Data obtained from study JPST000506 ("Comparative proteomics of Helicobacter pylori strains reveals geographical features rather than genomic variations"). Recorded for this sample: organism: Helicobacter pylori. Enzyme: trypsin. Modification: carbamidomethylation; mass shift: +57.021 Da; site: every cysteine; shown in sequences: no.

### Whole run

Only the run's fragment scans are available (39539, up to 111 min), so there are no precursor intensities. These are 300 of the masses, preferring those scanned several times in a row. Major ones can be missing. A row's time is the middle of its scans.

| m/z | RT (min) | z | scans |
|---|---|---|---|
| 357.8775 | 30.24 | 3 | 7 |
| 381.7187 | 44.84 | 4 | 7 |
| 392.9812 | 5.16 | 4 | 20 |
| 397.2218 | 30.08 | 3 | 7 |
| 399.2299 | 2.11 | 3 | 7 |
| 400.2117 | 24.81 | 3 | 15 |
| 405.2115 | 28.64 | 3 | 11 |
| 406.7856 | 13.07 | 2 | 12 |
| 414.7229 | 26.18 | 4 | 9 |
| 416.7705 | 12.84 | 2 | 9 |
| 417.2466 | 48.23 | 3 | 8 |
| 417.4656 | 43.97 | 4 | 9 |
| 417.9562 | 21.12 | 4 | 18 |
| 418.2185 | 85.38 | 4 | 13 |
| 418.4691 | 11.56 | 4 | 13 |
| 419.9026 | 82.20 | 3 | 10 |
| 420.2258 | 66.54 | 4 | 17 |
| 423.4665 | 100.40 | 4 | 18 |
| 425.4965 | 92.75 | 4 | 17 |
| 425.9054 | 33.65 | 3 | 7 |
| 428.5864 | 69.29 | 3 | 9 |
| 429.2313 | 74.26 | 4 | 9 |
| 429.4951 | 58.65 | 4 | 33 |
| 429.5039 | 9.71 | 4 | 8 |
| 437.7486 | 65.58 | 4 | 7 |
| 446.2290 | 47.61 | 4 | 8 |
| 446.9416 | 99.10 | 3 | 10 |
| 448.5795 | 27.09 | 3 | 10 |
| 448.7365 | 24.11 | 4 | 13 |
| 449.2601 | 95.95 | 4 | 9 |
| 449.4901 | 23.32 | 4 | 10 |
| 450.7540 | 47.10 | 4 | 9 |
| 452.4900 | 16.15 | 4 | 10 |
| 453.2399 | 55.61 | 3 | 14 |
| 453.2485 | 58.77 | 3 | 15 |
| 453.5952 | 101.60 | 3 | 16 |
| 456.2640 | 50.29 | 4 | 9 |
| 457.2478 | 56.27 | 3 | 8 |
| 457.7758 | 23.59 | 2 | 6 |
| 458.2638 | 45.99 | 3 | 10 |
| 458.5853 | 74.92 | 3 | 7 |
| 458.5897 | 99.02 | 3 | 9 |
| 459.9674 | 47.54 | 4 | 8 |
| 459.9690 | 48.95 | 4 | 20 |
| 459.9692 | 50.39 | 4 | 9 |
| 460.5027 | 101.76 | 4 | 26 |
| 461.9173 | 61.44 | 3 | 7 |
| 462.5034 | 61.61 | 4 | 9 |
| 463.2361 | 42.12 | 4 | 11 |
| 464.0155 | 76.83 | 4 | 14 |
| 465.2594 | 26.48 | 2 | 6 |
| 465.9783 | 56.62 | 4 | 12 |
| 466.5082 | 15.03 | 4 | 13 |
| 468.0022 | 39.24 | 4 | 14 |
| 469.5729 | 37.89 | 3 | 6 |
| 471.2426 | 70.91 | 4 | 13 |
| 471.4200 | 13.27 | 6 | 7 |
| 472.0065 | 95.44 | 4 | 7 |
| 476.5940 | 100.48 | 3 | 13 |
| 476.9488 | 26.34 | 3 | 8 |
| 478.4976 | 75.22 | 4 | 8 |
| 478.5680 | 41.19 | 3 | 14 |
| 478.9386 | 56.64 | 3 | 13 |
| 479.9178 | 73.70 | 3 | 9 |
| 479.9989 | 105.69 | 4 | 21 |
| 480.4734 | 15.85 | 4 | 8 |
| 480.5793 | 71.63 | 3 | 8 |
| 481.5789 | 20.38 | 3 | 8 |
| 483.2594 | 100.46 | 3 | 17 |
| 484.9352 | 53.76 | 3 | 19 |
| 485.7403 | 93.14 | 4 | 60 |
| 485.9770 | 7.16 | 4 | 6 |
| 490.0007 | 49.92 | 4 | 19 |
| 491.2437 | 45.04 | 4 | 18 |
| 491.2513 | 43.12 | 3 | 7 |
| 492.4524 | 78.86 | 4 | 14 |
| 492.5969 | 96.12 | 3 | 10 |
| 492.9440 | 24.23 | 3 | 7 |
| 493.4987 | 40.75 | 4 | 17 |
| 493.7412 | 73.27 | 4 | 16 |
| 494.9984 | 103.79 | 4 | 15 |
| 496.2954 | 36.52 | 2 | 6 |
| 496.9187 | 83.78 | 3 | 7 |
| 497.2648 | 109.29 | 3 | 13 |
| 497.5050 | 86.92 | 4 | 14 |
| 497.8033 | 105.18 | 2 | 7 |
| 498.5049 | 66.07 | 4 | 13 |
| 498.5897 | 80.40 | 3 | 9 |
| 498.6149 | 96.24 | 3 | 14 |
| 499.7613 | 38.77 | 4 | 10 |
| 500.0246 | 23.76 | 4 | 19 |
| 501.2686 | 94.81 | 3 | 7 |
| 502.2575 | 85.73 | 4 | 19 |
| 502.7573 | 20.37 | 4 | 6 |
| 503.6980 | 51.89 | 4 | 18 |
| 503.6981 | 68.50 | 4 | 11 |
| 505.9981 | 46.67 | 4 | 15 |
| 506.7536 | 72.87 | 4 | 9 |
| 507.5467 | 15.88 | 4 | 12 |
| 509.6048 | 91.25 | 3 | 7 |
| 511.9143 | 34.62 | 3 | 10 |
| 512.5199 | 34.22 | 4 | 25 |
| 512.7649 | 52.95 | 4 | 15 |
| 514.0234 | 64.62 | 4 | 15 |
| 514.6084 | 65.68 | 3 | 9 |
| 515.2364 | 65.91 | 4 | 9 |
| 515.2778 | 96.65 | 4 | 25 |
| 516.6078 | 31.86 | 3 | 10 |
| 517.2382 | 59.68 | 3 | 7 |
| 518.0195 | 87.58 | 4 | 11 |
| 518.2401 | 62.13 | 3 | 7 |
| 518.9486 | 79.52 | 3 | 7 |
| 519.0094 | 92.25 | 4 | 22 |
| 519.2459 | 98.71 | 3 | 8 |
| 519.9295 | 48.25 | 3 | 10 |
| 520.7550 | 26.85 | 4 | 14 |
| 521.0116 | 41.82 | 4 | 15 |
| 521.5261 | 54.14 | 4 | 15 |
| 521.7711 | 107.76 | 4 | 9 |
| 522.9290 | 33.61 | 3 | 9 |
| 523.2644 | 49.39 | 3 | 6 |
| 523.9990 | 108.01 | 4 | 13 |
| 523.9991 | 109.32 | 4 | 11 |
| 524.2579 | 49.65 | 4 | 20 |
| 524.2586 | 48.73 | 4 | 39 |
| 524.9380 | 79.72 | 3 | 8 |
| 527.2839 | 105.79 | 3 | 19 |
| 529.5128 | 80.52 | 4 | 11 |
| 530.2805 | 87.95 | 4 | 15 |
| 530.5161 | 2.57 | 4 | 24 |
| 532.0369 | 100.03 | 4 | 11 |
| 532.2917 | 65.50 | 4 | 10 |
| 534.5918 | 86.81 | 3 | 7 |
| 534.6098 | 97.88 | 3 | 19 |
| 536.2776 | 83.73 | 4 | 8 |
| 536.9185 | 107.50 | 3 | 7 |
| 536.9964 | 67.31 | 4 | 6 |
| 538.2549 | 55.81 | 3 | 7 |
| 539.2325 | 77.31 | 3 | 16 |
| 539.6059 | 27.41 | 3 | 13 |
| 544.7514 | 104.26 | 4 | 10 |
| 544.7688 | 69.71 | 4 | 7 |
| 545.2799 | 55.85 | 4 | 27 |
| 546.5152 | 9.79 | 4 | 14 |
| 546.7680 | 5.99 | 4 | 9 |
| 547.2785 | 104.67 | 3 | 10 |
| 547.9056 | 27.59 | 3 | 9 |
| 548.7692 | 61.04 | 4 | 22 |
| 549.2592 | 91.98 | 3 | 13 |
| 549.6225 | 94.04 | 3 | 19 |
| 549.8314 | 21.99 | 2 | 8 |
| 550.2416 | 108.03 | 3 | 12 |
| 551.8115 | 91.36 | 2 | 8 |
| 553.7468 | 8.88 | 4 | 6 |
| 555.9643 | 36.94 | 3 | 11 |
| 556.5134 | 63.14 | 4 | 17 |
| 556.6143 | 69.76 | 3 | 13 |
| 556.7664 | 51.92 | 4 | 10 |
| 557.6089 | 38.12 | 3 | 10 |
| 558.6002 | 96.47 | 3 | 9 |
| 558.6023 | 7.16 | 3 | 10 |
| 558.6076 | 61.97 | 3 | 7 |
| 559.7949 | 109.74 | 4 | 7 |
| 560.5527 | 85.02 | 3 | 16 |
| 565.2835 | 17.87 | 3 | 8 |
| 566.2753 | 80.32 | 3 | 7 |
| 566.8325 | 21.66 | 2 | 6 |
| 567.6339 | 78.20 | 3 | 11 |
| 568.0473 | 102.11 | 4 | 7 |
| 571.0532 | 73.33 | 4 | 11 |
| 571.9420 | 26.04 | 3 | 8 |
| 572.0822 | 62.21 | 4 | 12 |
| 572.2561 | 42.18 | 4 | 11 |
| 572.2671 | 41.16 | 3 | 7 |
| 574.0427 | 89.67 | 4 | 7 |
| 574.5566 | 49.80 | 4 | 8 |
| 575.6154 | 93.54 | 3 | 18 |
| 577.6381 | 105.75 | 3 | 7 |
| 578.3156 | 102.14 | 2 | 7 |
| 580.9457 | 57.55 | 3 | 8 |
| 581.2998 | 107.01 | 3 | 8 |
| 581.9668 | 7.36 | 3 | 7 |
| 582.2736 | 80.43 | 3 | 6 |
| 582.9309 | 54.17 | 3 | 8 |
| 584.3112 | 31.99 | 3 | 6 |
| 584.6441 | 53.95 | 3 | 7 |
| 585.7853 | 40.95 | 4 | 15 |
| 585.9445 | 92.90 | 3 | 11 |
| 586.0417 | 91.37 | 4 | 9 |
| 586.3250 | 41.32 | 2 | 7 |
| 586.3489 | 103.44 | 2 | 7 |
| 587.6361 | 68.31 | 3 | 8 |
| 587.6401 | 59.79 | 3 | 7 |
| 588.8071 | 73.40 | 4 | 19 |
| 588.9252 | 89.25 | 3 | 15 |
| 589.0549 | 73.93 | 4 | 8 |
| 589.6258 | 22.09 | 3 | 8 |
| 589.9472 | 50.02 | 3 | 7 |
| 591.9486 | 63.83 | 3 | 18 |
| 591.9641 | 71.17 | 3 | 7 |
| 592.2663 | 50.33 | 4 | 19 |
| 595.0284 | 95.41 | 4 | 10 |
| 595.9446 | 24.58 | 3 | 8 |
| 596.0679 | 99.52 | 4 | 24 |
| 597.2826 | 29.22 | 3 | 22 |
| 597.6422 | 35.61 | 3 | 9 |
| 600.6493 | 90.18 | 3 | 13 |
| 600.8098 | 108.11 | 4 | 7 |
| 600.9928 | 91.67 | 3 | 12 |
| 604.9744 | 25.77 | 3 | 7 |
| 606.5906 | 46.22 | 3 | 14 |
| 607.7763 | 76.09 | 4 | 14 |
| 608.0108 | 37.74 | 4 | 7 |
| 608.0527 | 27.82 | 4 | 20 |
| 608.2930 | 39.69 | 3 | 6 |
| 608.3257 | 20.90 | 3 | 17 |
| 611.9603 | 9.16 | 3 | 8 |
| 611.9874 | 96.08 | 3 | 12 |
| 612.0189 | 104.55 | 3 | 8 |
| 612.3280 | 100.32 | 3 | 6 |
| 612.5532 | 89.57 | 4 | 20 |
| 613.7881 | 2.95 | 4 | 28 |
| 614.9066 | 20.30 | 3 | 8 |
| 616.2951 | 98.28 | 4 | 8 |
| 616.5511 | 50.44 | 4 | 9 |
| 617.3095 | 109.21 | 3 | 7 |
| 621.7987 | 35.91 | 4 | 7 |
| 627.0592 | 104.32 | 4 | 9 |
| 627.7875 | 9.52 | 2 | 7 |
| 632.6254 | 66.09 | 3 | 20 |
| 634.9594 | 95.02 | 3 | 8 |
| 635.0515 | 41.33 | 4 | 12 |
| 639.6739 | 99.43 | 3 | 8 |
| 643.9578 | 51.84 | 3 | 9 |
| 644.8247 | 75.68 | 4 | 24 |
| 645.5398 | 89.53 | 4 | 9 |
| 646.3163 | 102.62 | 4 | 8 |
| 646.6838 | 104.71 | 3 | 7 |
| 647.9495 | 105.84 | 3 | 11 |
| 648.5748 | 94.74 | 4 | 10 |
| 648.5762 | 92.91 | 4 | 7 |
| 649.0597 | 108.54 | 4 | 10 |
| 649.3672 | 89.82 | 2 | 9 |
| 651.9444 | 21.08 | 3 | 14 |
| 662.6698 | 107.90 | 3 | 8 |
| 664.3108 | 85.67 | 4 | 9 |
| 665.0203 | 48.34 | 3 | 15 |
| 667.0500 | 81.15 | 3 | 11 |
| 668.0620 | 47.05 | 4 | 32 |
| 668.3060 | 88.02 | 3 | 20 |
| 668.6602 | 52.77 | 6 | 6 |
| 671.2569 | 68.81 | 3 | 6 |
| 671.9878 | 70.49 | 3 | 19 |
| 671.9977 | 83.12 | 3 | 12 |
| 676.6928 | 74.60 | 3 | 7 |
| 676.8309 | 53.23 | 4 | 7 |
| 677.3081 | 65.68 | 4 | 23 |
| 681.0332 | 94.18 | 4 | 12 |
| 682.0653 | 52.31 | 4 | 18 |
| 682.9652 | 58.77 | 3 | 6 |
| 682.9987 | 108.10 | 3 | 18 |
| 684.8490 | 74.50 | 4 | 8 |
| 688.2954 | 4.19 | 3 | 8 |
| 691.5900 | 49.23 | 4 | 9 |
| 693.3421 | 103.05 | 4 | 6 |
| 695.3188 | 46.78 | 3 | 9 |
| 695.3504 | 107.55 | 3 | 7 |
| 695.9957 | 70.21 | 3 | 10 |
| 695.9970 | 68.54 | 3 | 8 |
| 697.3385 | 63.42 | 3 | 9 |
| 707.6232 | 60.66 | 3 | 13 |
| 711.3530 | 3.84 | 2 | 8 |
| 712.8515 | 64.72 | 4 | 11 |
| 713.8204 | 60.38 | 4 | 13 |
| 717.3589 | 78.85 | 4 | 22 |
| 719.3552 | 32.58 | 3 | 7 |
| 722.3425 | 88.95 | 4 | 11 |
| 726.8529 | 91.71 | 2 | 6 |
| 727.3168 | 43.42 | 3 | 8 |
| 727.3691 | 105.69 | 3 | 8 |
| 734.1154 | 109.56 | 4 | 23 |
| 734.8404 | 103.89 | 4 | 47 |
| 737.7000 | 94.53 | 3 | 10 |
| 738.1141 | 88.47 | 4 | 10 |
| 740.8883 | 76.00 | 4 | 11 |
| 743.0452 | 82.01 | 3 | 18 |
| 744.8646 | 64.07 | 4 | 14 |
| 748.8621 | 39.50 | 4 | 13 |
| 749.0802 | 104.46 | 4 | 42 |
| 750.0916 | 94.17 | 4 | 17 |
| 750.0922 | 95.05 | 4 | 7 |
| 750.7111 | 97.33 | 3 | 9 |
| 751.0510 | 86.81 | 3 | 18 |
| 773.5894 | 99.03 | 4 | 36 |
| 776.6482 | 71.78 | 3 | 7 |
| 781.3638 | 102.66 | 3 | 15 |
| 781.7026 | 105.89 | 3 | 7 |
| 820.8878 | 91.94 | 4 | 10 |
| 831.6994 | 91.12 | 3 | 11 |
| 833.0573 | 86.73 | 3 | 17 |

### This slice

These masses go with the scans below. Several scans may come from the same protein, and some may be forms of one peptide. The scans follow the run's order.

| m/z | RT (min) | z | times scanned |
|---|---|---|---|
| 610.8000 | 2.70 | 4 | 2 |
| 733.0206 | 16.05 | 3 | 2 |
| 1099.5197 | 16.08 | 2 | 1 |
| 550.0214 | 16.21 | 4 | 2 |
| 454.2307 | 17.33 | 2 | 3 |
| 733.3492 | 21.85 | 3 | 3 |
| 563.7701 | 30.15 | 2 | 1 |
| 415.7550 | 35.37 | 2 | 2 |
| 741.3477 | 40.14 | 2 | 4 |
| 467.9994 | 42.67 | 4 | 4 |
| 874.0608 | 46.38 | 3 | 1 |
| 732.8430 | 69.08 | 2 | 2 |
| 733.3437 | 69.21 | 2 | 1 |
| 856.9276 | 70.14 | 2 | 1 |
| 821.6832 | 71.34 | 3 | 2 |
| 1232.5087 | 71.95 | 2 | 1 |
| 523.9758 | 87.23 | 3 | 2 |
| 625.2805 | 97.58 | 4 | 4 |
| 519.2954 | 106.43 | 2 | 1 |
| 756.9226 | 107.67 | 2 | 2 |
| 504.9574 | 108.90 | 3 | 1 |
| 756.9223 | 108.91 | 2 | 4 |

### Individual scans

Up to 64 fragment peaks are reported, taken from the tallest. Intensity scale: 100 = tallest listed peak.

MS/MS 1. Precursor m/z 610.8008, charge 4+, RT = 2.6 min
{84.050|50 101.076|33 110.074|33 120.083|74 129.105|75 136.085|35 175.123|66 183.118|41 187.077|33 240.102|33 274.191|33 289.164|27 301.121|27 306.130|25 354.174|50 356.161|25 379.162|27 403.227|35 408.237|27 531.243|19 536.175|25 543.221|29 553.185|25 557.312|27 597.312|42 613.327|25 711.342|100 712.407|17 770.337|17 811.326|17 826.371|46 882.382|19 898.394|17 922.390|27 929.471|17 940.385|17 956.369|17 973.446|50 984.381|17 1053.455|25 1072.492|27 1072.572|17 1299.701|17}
What each peak is:
mz,ion
175.123,y1+
274.191,y2+
403.227,y3+
597.312,y5+
711.342,y6+
826.371,y7+
973.446,y8+
1072.492,y9+
613.327,b6+
712.407,b7+
770.337,y13-NH3++
110.074,imm H
120.083,imm F
Top hit: GGKIEQVDGQEVQVFDNGHEVR [60%]; GGKIEQVN[Deamidated]GQEVQVFDNGHEVR [20%]; GGKIEQVNGQEVQVFDNGHEVR selected as M+1 [10%]; another sequence or form [10%]

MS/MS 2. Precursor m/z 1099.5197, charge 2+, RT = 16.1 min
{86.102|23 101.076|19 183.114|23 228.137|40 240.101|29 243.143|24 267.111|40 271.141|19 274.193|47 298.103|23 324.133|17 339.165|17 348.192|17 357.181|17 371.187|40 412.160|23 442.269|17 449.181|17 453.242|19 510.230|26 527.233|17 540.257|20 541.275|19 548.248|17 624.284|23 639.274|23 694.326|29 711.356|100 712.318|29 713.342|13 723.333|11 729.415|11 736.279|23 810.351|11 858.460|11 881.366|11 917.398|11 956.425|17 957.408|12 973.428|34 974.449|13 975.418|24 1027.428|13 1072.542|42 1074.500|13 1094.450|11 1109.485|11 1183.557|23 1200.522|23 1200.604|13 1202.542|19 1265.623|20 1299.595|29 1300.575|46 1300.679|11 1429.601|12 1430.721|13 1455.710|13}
What each peak is:
mz,ion
274.193,y2+
711.356,y6+
973.428,y8+
1072.542,y9+
1200.604,y10+
1299.595,y11+
243.143,b2+
371.187,b3+
694.326,y6-NH3+
956.425,y8-NH3+
1183.557,y10-NH3+
453.242,b4-NH3+
624.284,b6-H2O+
881.366,b8-H2O+
1109.485,b10-NH3+
324.133,internal GHE
339.165,internal EQV-H2O
357.181,internal EQV
Top hit: IEQVDGQEVQVFDNGHEVR [65%]; IEQVN[Deamidated]GQEVQVFDNGHEVR [20%]; another sequence or form [15%]

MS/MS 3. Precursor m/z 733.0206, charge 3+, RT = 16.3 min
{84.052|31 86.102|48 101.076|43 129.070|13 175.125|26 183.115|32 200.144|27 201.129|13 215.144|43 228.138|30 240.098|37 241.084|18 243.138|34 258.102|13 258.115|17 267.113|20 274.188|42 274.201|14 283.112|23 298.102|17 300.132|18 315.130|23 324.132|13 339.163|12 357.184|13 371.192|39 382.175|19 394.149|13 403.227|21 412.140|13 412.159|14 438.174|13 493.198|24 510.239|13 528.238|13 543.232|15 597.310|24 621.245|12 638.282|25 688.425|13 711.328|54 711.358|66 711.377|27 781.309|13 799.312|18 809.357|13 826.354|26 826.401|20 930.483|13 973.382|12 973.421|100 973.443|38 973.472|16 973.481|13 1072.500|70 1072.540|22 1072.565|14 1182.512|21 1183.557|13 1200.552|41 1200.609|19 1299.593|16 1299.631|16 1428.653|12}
What each peak is:
mz,ion
175.125,y1+
274.188,y2+
403.227,y3+
597.310,y5+
711.358,y6+
826.401,y7+
973.443,y8+
1072.500,y9+
1200.552,y10+
1299.631,y11+
1428.653,y12+
243.138,b2+
371.192,b3+
809.357,y7-NH3+
528.238,y9-NH3++
1183.557,y10-NH3+
215.144,a2+
300.132,internal NGQ
315.130,internal GQE
324.132,internal GHE
438.174,internal NGHE
Top hit: IEQVNGQEVQVFDNGHEVR [99%]
From: Outer membrane beta-barrel protein (EC574_04965, A0A438ZHX6)

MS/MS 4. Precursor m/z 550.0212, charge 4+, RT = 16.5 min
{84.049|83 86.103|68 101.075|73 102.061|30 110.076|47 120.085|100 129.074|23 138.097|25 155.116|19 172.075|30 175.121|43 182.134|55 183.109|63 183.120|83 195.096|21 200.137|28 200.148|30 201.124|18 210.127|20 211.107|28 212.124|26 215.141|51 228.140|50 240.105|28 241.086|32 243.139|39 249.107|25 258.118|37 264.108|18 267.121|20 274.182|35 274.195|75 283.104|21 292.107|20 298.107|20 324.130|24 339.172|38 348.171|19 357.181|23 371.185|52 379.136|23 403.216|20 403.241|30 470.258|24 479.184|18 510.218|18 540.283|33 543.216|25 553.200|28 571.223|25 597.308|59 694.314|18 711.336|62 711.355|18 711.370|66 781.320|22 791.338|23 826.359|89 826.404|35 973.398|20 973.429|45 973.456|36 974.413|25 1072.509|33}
The same neutral mass as scan 3, at another charge and at about the same time. Shared peaks include that scan's b2+, b3+, y1+, y2+, y5+, y6+, y8+ and y9+.
What each peak is:
mz,ion
175.121,y1+
274.182,y2+
403.241,y3+
540.283,y4+
597.308,y5+
711.355,y6+
826.359,y7+
973.456,y8+
1072.509,y9+
243.139,b2+
371.185,b3+
470.258,b4+
694.314,y6-NH3+
215.141,a2+
324.130,internal GHE
357.181,internal EQV
Top hit: IEQVNGQEVQVFDNGHEVR [99%]
From: Outer membrane beta-barrel protein (EC574_04965, A0A438ZHX6)

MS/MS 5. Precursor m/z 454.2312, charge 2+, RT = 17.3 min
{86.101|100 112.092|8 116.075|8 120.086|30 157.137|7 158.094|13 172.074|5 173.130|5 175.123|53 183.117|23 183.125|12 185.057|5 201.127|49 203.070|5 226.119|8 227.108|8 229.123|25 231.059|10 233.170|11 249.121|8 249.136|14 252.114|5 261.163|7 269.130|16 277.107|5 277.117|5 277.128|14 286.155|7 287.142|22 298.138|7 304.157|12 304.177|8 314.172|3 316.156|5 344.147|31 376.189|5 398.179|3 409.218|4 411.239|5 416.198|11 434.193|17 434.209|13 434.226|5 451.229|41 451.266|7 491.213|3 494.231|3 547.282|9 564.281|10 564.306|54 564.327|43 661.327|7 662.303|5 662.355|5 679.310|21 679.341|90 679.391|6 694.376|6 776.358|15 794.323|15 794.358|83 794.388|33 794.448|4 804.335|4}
What each peak is:
mz,ion
175.123,y1+
304.157,y2+
451.229,y3+
564.306,y4+
679.341,y5+
794.358,y6+
229.123,b2+
344.147,b3+
158.094,y1-NH3+
286.155,y2-H2O+
287.142,y2-NH3+
434.209,y3-NH3+
547.282,y4-NH3+
661.327,y5-H2O+
662.303,y5-NH3+
776.358,y6-H2O+
201.127,a2+
316.156,a3+
203.070,internal DD-CO
231.059,internal DD
249.121,internal FE-CO
261.163,internal LF
277.117,internal FE
376.189,internal DLF
491.213,internal DDLF
Top hit: LDDLFER [99%]
From: Threonine synthase (thrC, O24924)

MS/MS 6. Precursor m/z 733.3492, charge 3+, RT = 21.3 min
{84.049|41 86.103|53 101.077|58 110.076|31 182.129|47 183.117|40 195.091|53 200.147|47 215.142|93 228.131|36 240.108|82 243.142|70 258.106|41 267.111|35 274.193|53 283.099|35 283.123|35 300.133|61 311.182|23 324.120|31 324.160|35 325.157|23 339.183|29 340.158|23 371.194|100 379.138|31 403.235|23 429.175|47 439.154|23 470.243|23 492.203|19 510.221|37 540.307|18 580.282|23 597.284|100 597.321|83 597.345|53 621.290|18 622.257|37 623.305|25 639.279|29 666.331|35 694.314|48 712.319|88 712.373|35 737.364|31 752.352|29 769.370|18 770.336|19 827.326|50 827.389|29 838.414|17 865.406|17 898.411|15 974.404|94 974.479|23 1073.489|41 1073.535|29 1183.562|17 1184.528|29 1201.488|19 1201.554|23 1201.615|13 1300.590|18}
Compared with scan 4, this peptide measures about 0.97 Da heavier. The peaks in common include that scan's b2+, b3+, y3+ and y5+. Moved by the same mass: scan 4's y6+ to 712.319, y8+ to 974.404, y9+ to 1073.489.
What each peak is:
mz,ion
274.193,y2+
403.235,y3+
540.307,y4+
597.321,y5+
712.319,y6+
827.389,y7+
974.404,y8+
1073.489,y9+
1201.554,y10+
1300.590,y11+
243.142,b2+
371.194,b3+
470.243,b4+
769.370,b7+
898.411,b8+
580.282,y5-NH3+
694.314,y6-H2O+
1183.562,y10-H2O+
1184.528,y10-NH3+
770.336,y13-H2O++
623.305,b6-H2O+
752.352,b7-NH3+
215.142,a2+
300.133,internal NGQ
429.175,internal NGQE
439.154,internal N[Deamidated]GHE
Top hit: IEQVNGQEVQVFDN[Deamidated]GHEVR [99%]
From: Outer membrane beta-barrel protein (EC574_04965, A0A438ZHX6)

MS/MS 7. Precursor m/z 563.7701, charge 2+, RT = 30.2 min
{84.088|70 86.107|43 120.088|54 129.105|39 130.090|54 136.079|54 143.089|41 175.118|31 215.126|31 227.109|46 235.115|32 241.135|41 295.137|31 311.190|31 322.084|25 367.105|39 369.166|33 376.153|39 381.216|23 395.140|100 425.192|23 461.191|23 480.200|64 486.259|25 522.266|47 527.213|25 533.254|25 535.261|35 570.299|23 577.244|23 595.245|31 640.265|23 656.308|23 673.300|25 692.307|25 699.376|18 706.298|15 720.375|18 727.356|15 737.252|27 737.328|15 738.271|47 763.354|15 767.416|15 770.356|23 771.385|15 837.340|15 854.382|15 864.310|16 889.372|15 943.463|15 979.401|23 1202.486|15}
What each peak is: -
Top hit: unassigned

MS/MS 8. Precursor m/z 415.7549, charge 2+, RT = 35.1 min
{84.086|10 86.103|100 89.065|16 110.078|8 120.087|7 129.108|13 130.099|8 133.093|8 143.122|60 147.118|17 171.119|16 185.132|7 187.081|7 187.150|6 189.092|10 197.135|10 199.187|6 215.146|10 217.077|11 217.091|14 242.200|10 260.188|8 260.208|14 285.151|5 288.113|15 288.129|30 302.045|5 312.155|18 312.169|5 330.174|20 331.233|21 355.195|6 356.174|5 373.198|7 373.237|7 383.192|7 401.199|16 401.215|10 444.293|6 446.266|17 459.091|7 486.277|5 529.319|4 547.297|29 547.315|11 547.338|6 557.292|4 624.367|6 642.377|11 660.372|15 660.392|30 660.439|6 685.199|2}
What each peak is:
mz,ion
147.118,y1+
260.188,y2+
331.233,y3+
446.266,y4+
547.315,y5+
660.392,y6+
171.119,b2+
529.319,y5-H2O+
642.377,y6-H2O+
143.122,a2+
312.155,internal LTD-H2O
330.174,internal LTD
Top hit: GLLTDALK [95%]
From: a variant or close relative of Threonine synthase (thrC, O24924)

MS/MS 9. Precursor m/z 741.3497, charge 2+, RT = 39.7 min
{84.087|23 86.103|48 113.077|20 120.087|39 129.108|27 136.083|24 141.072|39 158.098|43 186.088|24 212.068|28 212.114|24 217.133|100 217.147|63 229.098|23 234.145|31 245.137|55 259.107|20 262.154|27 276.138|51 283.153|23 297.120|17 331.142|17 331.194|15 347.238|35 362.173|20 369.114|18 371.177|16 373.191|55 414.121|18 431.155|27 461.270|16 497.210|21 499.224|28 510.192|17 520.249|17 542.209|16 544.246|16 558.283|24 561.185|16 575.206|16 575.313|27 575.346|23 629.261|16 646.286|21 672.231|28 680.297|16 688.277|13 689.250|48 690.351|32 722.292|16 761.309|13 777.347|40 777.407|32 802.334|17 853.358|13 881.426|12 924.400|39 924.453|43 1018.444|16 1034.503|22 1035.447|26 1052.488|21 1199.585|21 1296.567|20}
What each peak is:
mz,ion
234.145,y2+
347.238,y3+
461.270,y4+
575.313,y5+
690.351,y6+
777.347,y7+
924.453,y8+
1052.488,y9+
1199.585,y10+
186.088,b2+
558.283,b5+
1034.503,y9-H2O+
1035.447,y9-NH3+
158.098,a2+
373.191,internal PFQ
431.155,internal SDNN
Top hit: NAPFQFSDNNLSK [99%]
From: Outer membrane beta-barrel protein (EC574_04965, A0A438ZHX6)

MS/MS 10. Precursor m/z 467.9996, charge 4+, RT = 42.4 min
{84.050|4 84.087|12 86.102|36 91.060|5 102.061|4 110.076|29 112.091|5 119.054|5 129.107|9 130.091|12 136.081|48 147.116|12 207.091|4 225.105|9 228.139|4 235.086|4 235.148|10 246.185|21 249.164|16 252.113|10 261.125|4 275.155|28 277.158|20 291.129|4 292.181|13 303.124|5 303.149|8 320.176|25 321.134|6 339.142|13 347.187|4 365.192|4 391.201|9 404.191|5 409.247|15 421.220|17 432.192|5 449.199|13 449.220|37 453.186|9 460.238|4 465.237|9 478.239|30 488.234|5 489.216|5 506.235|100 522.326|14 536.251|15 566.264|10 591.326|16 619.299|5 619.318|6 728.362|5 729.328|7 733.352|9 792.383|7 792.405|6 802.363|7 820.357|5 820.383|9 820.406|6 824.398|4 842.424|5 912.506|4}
What each peak is:
mz,ion
147.116,y1+
246.185,y2+
409.247,y3+
522.326,y4+
912.506,y7+
320.176,b2+
449.220,b3+
225.105,b3++
506.235,b4+
619.318,b5+
733.352,b6+
820.406,b7+
536.251,b9++
130.091,y1-NH3+
303.149,b2-NH3+
432.192,b3-NH3+
488.234,b4-H2O+
489.216,b4-NH3+
802.363,b7-H2O+
292.181,a2+
421.220,a3+
478.239,a4+
591.326,a5+
792.405,a7+
249.164,internal LY-CO
252.113,internal HN
277.158,internal LY
321.134,internal NSH-H2O
339.142,internal NSH
365.192,internal HNL
391.201,internal NLY
453.186,internal NSHN
Top hit: RYEGINSHNLYLYVK [99%]
From: Large ribosomal subunit protein uL4 (rplD, Q9ZJR5)

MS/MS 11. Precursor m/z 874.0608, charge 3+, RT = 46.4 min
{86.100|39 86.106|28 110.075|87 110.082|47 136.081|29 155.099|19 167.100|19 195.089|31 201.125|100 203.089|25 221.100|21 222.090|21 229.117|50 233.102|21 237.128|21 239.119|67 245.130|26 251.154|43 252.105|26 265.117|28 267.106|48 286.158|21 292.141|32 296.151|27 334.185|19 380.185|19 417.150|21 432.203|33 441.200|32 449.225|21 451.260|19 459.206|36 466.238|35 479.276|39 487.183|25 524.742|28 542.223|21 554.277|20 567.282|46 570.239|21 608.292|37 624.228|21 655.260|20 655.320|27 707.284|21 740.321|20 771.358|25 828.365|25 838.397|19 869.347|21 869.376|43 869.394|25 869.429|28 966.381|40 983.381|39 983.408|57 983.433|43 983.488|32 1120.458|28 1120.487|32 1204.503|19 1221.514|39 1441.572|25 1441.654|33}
What each peak is:
mz,ion
466.238,y3+
567.282,y4+
869.394,y7+
983.433,y8+
1120.487,y9+
1221.514,y10+
1441.654,y12+
229.117,b2+
479.276,b4+
608.292,b5+
771.358,b6+
828.365,b7+
286.158,y2-NH3+
449.225,y3-NH3+
966.381,y8-NH3+
1204.503,y10-NH3+
524.742,b9-H2O++
201.125,a2+
451.260,a4+
380.185,internal IHE
417.150,internal NGNM
487.183,internal HEYG
Top hit: DIIHEYGHTLGYTHNGNMTYQR [99%]
From: Outer membrane beta-barrel protein (EC574_04965, A0A438ZHX6)

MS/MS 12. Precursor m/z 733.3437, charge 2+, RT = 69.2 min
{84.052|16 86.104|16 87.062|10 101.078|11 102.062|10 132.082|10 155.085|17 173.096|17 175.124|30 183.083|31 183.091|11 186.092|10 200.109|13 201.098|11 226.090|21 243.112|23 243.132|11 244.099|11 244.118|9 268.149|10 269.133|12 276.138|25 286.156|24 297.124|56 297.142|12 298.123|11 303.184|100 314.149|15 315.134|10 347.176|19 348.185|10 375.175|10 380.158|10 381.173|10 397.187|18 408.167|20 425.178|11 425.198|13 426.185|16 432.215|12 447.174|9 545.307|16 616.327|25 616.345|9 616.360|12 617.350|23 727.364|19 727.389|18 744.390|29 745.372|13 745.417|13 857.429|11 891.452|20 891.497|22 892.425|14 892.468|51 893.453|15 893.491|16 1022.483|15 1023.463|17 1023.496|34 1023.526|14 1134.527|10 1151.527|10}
What each peak is:
mz,ion
175.124,y1+
303.184,y2+
432.215,y3+
545.307,y4+
616.345,y5+
745.372,y6+
892.468,y7+
1023.496,y8+
1151.527,y9+
315.134,b3+
286.156,y2-NH3+
727.364,y6-H2O+
1134.527,y9-NH3+
183.083,b2-H2O+
297.124,b3-H2O+
425.178,b4-H2O+
173.096,a2+
314.149,internal ANQ
408.167,internal MFQ[Deamidated]
298.123,b3-H2O+ M+1
Top hit: EANQMFQ[Deamidated]ALEQR [95%]
From: Large ribosomal subunit protein uL4 (rplD, Q9ZJR5)

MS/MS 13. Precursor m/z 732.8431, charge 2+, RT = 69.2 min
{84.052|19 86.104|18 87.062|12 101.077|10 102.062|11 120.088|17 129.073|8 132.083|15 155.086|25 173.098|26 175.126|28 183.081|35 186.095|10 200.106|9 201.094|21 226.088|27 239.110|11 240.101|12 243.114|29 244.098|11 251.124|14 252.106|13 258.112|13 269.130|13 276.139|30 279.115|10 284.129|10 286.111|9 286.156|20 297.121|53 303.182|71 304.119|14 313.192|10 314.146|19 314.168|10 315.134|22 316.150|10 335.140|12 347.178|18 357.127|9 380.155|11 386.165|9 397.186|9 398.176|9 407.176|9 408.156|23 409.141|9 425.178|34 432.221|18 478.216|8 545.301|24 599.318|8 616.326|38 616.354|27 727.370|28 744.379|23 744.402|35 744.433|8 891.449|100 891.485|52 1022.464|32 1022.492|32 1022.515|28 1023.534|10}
Against scan 12, this peptide measures about 1.00 Da lighter. Shared peaks include that scan's b3+, y1+, y2+, y3+, y4+ and y5+. Moved by the same mass: that scan's y7+ to 891.485, y8+ to 1022.515.
What each peak is:
mz,ion
175.126,y1+
303.182,y2+
432.221,y3+
545.301,y4+
616.354,y5+
744.402,y6+
891.485,y7+
1022.515,y8+
201.094,b2+
315.134,b3+
286.156,y2-NH3+
599.318,y5-NH3+
727.370,y6-NH3+
183.081,b2-H2O+
297.121,b3-H2O+
425.178,b4-H2O+
173.098,a2+
313.192,internal QAL
314.146,internal ANQ
347.178,internal FQA
407.176,internal QMF
478.216,internal MFQA
1023.534,y8+ M+1
Top hit: EANQMFQALEQR [99%]
From: Large ribosomal subunit protein uL4 (rplD, Q9ZJR5)

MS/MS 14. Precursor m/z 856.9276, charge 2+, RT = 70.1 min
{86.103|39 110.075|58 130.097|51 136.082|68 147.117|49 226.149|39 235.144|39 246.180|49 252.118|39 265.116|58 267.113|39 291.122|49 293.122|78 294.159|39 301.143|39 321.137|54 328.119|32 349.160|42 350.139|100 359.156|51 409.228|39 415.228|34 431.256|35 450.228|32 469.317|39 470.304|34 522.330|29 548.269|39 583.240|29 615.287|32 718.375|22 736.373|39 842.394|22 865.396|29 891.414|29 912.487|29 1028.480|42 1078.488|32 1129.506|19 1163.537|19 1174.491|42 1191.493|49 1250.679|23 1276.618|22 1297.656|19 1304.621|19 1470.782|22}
Against scan 10, the neutral mass is about 156.13 Da lighter. Shared peaks include scan 10's y1+, y2+, y4+ and y7+.
What each peak is:
mz,ion
147.117,y1+
246.180,y2+
409.228,y3+
522.330,y4+
912.487,y7+
1250.679,y10+
293.122,b2+
350.139,b3+
1028.480,b9+
1304.621,b11+
1174.491,b10-NH3+
265.116,a2+
1276.618,a11+
Top hit: YEGINSHNLYLYVK [99%]
From: Large ribosomal subunit protein uL4 (rplD, Q9ZJR5)

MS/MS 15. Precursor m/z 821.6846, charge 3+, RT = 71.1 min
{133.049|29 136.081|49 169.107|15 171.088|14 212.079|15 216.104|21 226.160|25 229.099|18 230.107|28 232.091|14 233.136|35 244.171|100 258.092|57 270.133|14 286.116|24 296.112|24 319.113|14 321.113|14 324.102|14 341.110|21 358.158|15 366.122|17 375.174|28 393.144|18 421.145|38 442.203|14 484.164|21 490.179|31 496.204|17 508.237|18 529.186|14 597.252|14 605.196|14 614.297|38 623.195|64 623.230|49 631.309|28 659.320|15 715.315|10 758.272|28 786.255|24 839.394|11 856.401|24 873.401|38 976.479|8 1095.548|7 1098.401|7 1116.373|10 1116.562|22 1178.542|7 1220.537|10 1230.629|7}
What each peak is:
mz,ion
244.171,y2+
1116.562,y10+
1230.629,y11+
839.394,y15++
258.092,b2+
421.145,b3+
623.230,b5+
786.255,b6+
171.088,y3-H2O++
490.179,b4-H2O+
605.196,b5-H2O+
1116.373,b9-H2O+
393.144,a3+
758.272,a6+
286.116,internal NNG
529.186,internal YSDY
659.320,internal PYNNGL
Top hit: PCYSDYSTCVNPYNNGLVDPK [90%]
From: Outer membrane beta-barrel protein (EC574_04965, A0A438ZHX6)

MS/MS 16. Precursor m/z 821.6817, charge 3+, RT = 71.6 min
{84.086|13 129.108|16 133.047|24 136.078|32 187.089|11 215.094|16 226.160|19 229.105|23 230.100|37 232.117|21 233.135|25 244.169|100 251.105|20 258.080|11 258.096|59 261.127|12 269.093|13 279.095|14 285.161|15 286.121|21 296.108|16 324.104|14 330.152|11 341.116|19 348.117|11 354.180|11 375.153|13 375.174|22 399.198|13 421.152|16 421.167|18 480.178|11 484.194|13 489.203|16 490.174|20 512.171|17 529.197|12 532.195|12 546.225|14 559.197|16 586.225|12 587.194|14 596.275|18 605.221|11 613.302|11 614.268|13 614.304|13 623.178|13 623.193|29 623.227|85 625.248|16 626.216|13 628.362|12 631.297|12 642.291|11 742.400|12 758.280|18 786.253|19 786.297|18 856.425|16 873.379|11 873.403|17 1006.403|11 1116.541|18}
Same precursor as scan 15. Shared peaks include that scan's b2+, b3+, b5+, y2+ and y10+.
What each peak is:
mz,ion
244.169,y2+
628.362,y6+
742.400,y7+
856.425,y8+
1116.541,y10+
258.096,b2+
421.152,b3+
623.227,b5+
786.297,b6+
490.174,b4-H2O+
605.221,b5-H2O+
230.100,a2+
758.280,a6+
399.198,internal NNGL
489.203,internal NPYN
512.171,internal YSTC
529.197,internal YSDY
546.225,internal PYNNG
136.078,imm Y
Top hit: PCYSDYSTCVNPYNNGLVDPK [90%]
From: Outer membrane beta-barrel protein (EC574_04965, A0A438ZHX6)

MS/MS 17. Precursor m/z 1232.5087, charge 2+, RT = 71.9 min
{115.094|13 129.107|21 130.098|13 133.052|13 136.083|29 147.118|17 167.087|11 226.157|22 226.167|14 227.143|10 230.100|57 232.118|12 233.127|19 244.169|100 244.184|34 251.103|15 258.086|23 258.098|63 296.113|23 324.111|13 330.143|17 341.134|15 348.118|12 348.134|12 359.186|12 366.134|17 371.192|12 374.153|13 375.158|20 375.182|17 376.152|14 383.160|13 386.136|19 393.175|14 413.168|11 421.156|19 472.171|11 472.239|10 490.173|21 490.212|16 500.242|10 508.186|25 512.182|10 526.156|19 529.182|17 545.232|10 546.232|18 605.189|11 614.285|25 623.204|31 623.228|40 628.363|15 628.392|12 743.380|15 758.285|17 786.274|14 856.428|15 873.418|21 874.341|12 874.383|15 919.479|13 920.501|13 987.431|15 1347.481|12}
What each peak is:
mz,ion
147.118,y1+
244.169,y2+
359.186,y3+
628.363,y6+
743.380,y7+
258.086,b2+
421.156,b3+
508.186,b4+
623.204,b5+
786.274,b6+
1347.481,b11+
226.157,y2-H2O+
227.143,y2-NH3+
490.173,b4-H2O+
605.189,b5-H2O+
230.100,a2+
758.285,a6+
374.153,internal CVN
375.158,internal NPY
512.182,internal YSTC
526.156,internal CYSD
529.182,internal YSDY
Top hit: PCYSDYSTCVNPYNDGLVDPK [99%]
From: Outer membrane beta-barrel protein (EC574_04965, A0A438ZHX6) (or a close relative)

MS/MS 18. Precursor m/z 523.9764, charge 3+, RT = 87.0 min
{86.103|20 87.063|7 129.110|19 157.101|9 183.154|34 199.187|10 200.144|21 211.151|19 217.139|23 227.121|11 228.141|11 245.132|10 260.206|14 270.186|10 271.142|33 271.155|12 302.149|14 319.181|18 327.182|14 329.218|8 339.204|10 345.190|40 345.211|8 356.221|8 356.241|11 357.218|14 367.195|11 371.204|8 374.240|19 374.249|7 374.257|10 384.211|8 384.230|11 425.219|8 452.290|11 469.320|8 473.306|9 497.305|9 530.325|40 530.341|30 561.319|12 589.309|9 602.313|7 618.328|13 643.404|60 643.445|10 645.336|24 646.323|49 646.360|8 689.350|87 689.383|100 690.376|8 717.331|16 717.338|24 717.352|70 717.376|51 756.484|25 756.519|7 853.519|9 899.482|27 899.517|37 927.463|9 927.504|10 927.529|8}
What each peak is:
mz,ion
260.206,y2+
374.240,y3+
473.306,y4+
530.325,y5+
643.404,y6+
756.484,y7+
853.519,y8+
345.190,b3+
589.309,b5+
646.323,b6+
717.376,b7+
927.504,b9+
357.218,y3-NH3+
327.182,b3-H2O+
425.219,b4-NH3+
561.319,a5+
618.328,a6+
899.517,a9+
271.142,internal GVN
302.149,internal PFG
339.204,internal GAPL
384.230,internal LGVN
Top hit: TSRPFGAPLLGVNLK [99%]
From: Outer membrane beta-barrel protein (EC574_04965, A0A438ZHX6)

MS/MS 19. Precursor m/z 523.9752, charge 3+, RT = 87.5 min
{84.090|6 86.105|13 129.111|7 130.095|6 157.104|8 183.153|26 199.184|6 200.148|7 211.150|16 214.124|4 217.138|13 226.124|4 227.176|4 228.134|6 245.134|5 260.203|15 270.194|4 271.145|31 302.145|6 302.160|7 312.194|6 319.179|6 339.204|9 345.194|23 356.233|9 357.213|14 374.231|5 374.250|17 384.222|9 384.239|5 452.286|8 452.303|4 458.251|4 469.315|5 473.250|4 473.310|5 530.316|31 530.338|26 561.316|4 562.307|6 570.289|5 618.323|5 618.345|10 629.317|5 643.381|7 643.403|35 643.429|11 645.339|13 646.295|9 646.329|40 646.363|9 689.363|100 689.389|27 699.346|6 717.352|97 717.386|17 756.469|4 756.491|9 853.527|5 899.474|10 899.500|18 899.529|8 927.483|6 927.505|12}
The same precursor as scan 18. The peaks in common include that scan's b9+, y2+, y3+, y4+, y5+, y6+, y7+ and y8+.
What each peak is:
mz,ion
260.203,y2+
374.231,y3+
473.310,y4+
530.338,y5+
643.403,y6+
756.491,y7+
853.527,y8+
345.194,b3+
646.329,b6+
717.352,b7+
927.505,b9+
356.233,y3-H2O+
357.213,y3-NH3+
629.317,b6-NH3+
699.346,b7-H2O+
689.363,a7+
899.500,a9+
271.145,internal GVN
302.145,internal PFG
339.204,internal GAPL
384.222,internal LGVN
458.251,internal RPFG
129.111,imm R
Top hit: TSRPFGAPLLGVNLK [99%]
From: Outer membrane beta-barrel protein (EC574_04965, A0A438ZHX6)

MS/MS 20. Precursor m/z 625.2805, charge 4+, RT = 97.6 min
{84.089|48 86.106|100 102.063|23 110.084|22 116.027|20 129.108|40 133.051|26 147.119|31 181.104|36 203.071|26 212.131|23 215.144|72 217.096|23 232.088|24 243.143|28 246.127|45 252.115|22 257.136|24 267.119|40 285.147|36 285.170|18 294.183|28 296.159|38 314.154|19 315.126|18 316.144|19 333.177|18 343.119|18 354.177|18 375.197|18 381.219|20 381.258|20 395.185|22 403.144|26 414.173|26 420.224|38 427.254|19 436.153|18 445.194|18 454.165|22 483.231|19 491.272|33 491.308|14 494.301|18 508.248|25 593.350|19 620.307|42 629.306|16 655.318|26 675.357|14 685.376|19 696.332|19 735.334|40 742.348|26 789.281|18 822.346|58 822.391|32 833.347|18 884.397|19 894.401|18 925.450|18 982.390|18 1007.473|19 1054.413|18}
What each peak is:
mz,ion
420.224,y3+
491.272,y4+
246.127,y4++
620.307,y5+
735.334,y6+
822.346,y7+
982.390,y8+
427.254,b4+
296.159,b3-H2O+
215.144,a2+
403.144,internal SDEA
414.173,internal EHF
436.153,internal SCTS
508.248,internal LQEH
Top hit: ELALLQEHFSCTSCSDEACLK [90%]
From: a variant or close relative of Threonine synthase (thrC, O24924)

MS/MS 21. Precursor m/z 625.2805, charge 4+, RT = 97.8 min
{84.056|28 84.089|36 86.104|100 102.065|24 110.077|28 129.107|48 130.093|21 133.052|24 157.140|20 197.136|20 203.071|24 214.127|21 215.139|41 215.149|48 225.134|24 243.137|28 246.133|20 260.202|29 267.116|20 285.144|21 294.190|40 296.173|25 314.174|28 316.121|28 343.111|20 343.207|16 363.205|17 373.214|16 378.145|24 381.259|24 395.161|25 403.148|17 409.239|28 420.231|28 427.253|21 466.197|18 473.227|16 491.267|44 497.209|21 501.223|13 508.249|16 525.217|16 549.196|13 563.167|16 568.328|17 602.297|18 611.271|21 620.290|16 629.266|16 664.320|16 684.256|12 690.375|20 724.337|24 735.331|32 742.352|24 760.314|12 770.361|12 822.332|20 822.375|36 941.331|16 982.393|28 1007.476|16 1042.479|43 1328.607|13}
Same precursor as scan 20 and at about the same time. Shared peaks include scan 20's b4+, y3+, y4+, y4++, y6+ and y8+.
What each peak is:
mz,ion
260.202,y2+
420.231,y3+
491.267,y4+
246.133,y4++
620.290,y5+
735.331,y6+
822.375,y7+
982.393,y8+
243.137,b2+
314.174,b3+
427.253,b4+
1328.607,b11+
602.297,y5-H2O+
409.239,b4-H2O+
215.139,a2+
395.161,internal QEH
403.148,internal SDEA
508.249,internal LQEH
Top hit: ELALLQEHFSCTSCSDEACLK [99%]
From: a variant or close relative of Threonine synthase (thrC, O24924)

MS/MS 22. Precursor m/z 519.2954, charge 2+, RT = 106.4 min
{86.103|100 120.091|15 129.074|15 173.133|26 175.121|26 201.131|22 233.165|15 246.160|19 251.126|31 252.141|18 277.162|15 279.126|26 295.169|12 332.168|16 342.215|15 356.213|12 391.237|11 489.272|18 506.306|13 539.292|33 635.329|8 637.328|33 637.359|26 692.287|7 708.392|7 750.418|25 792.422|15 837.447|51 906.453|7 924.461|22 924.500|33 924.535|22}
What each peak is:
mz,ion
175.121,y1+
246.160,y2+
506.306,y4+
637.359,y5+
750.418,y6+
837.447,y7+
924.500,y8+
201.131,b2+
792.422,b7+
342.215,y3-NH3+
489.272,y4-NH3+
906.453,y8-H2O+
173.133,a2+
332.168,internal SLM
Top hit: ISSLMFLAR [99%]
From: Periplasmic protein (NCTC13094_00015, A0A377RNZ7)

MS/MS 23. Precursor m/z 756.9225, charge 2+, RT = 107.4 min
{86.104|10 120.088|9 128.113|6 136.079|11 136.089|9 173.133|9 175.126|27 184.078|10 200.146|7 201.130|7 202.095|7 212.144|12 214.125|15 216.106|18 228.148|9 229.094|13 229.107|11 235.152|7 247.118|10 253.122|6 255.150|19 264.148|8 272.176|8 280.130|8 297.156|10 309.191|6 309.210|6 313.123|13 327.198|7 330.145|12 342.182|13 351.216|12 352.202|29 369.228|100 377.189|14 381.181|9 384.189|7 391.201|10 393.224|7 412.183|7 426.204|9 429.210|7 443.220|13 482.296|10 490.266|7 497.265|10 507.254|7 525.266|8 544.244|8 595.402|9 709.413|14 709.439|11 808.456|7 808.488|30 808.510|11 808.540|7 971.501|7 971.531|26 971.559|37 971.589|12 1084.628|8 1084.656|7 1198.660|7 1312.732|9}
What each peak is:
mz,ion
272.176,y2+
369.228,y3+
482.296,y4+
595.402,y5+
709.439,y6+
808.510,y7+
971.559,y8+
1084.656,y9+
1198.660,y10+
1312.732,y11+
201.130,b2+
429.210,b4+
255.150,y2-NH3+
351.216,y3-H2O+
352.202,y3-NH3+
297.156,b3-H2O+
412.183,b4-NH3+
525.266,b5-NH3+
173.133,a2+
330.145,internal TNN
342.182,internal NNL
377.189,internal YVN
391.201,internal NLY
443.220,internal TNNL
490.266,internal NLYV
Top hit: VTNNLYVNLLPPR [65%]; VTNNIYVNLLPPR [35%]
From: Outer membrane beta-barrel protein (EC574_04965, A0A438ZHX6)

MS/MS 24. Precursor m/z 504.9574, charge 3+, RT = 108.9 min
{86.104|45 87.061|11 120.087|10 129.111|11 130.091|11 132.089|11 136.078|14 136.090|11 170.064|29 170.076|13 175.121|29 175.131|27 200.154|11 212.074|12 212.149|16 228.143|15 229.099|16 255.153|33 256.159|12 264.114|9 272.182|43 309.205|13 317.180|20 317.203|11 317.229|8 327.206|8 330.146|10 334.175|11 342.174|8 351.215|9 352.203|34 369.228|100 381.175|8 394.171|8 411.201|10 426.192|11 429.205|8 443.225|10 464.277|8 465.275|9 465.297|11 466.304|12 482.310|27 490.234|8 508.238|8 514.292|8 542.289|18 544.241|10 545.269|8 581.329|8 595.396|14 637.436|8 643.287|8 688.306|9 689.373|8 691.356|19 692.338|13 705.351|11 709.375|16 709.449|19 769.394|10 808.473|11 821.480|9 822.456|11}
What each peak is:
mz,ion
175.121,y1+
272.182,y2+
369.228,y3+
482.310,y4+
595.396,y5+
709.449,y6+
808.473,y7+
429.205,b4+
542.289,b5+
705.351,b6+
255.153,y2-NH3+
351.215,y3-H2O+
352.203,y3-NH3+
465.275,y4-NH3+
411.201,b4-H2O+
688.306,b6-NH3+
327.206,internal VNL
330.146,internal TNN
342.174,internal NNL
443.225,internal TNNL
129.111,imm R
136.078,imm Y
256.159,y2-NH3+ M+1
Top hit: VTNNLYVNLLPPR [65%]; VTNNIYVNLLPPR [35%]
From: Outer membrane beta-barrel protein (EC574_04965, A0A438ZHX6)

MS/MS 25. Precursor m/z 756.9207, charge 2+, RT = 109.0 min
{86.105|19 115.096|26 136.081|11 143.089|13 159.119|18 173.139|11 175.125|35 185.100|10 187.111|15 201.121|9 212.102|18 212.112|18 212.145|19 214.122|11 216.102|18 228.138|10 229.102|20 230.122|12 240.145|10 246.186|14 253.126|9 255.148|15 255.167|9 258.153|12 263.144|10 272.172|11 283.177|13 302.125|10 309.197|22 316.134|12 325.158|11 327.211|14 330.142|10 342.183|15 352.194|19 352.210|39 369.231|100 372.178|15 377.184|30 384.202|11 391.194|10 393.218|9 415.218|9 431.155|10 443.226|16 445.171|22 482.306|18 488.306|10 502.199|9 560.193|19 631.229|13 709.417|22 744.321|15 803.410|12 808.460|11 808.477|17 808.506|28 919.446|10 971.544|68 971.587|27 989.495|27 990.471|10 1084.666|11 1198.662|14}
What each peak is:
mz,ion
175.125,y1+
272.172,y2+
369.231,y3+
482.306,y4+
709.417,y6+
808.506,y7+
971.587,y8+
1084.666,y9+
1198.662,y10+
201.121,b2+
255.148,y2-NH3+
352.194,y3-NH3+
330.142,internal TNN
342.183,internal NNL
377.184,internal YVN
391.194,internal NLY
443.226,internal TNNL
Top hit: VTNNLYVNLLPPR [65%]; VTNNIYVNLLPPR [35%]
From: Outer membrane beta-barrel protein (EC574_04965, A0A438ZHX6)

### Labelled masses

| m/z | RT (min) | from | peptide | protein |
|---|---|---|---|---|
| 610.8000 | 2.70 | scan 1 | GGKIEQVDGQEVQVFDNGHEVR (uncertain) | - |
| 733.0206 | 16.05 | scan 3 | IEQVNGQEVQVFDNGHEVR | Outer membrane beta-barrel protein (A0A438ZHX6) |
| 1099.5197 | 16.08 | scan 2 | IEQVDGQEVQVFDNGHEVR (uncertain) | - |
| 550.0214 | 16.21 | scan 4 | IEQVNGQEVQVFDNGHEVR | Outer membrane beta-barrel protein (A0A438ZHX6) |
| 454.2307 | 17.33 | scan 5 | LDDLFER | thrC |
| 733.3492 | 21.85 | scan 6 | IEQVNGQEVQVFDN[Deamidated]GHEVR | Outer membrane beta-barrel protein (A0A438ZHX6) |
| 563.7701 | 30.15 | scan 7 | unassigned | - |
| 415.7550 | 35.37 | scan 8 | GLLTDALK | a variant or close relative of thrC |
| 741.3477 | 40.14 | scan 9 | NAPFQFSDNNLSK | Outer membrane beta-barrel protein (A0A438ZHX6) |
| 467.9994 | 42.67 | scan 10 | RYEGINSHNLYLYVK | rplD |
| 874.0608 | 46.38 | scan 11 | DIIHEYGHTLGYTHNGNMTYQR | Outer membrane beta-barrel protein (A0A438ZHX6) |
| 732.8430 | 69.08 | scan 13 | EANQMFQALEQR | rplD |
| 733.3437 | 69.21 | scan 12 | EANQMFQ[Deamidated]ALEQR | rplD |
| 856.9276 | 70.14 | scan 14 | YEGINSHNLYLYVK | rplD |
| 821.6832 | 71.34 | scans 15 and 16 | PCYSDYSTCVNPYNNGLVDPK | Outer membrane beta-barrel protein (A0A438ZHX6) |
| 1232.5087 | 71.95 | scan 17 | PCYSDYSTCVNPYNDGLVDPK | Outer membrane beta-barrel protein (A0A438ZHX6) (or a close relative) |
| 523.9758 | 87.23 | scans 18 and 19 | TSRPFGAPLLGVNLK | Outer membrane beta-barrel protein (A0A438ZHX6) |
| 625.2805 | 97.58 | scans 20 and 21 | ELALLQEHFSCTSCSDEACLK | a variant or close relative of thrC |
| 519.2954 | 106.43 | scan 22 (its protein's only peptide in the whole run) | ISSLMFLAR | Periplasmic protein (A0A377RNZ7) (rests on one peptide) |
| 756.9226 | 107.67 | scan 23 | VTNNLYVNLLPPR (I or L uncertain) | Outer membrane beta-barrel protein (A0A438ZHX6) |
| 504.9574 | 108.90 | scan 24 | VTNNLYVNLLPPR (I or L uncertain) | Outer membrane beta-barrel protein (A0A438ZHX6) |
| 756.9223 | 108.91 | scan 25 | VTNNLYVNLLPPR (I or L uncertain) | Outer membrane beta-barrel protein (A0A438ZHX6) |

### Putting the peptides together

- Scans 3, 4, 6, 9, 11, 15, 16, 17, 18, 19, 23, 24 and 25: 7 peptides of Outer membrane beta-barrel protein (EC574_04965, A0A438ZHX6). These scans cover residues 284-317, 350-362, 415-436, 455-473 and 580-594 of its 748 residues. 1 of the peptides could also come from a close relative.
- Scans 5, 8, 20 and 21: 3 peptides of Threonine synthase (thrC, O24924) or of its close relatives.
- Scans 10, 12, 13 and 14: 3 peptides of Large ribosomal subunit protein uL4 (rplD, Q9ZJR5). These scans cover residues 22-36 and 145-156 of its 215 residues.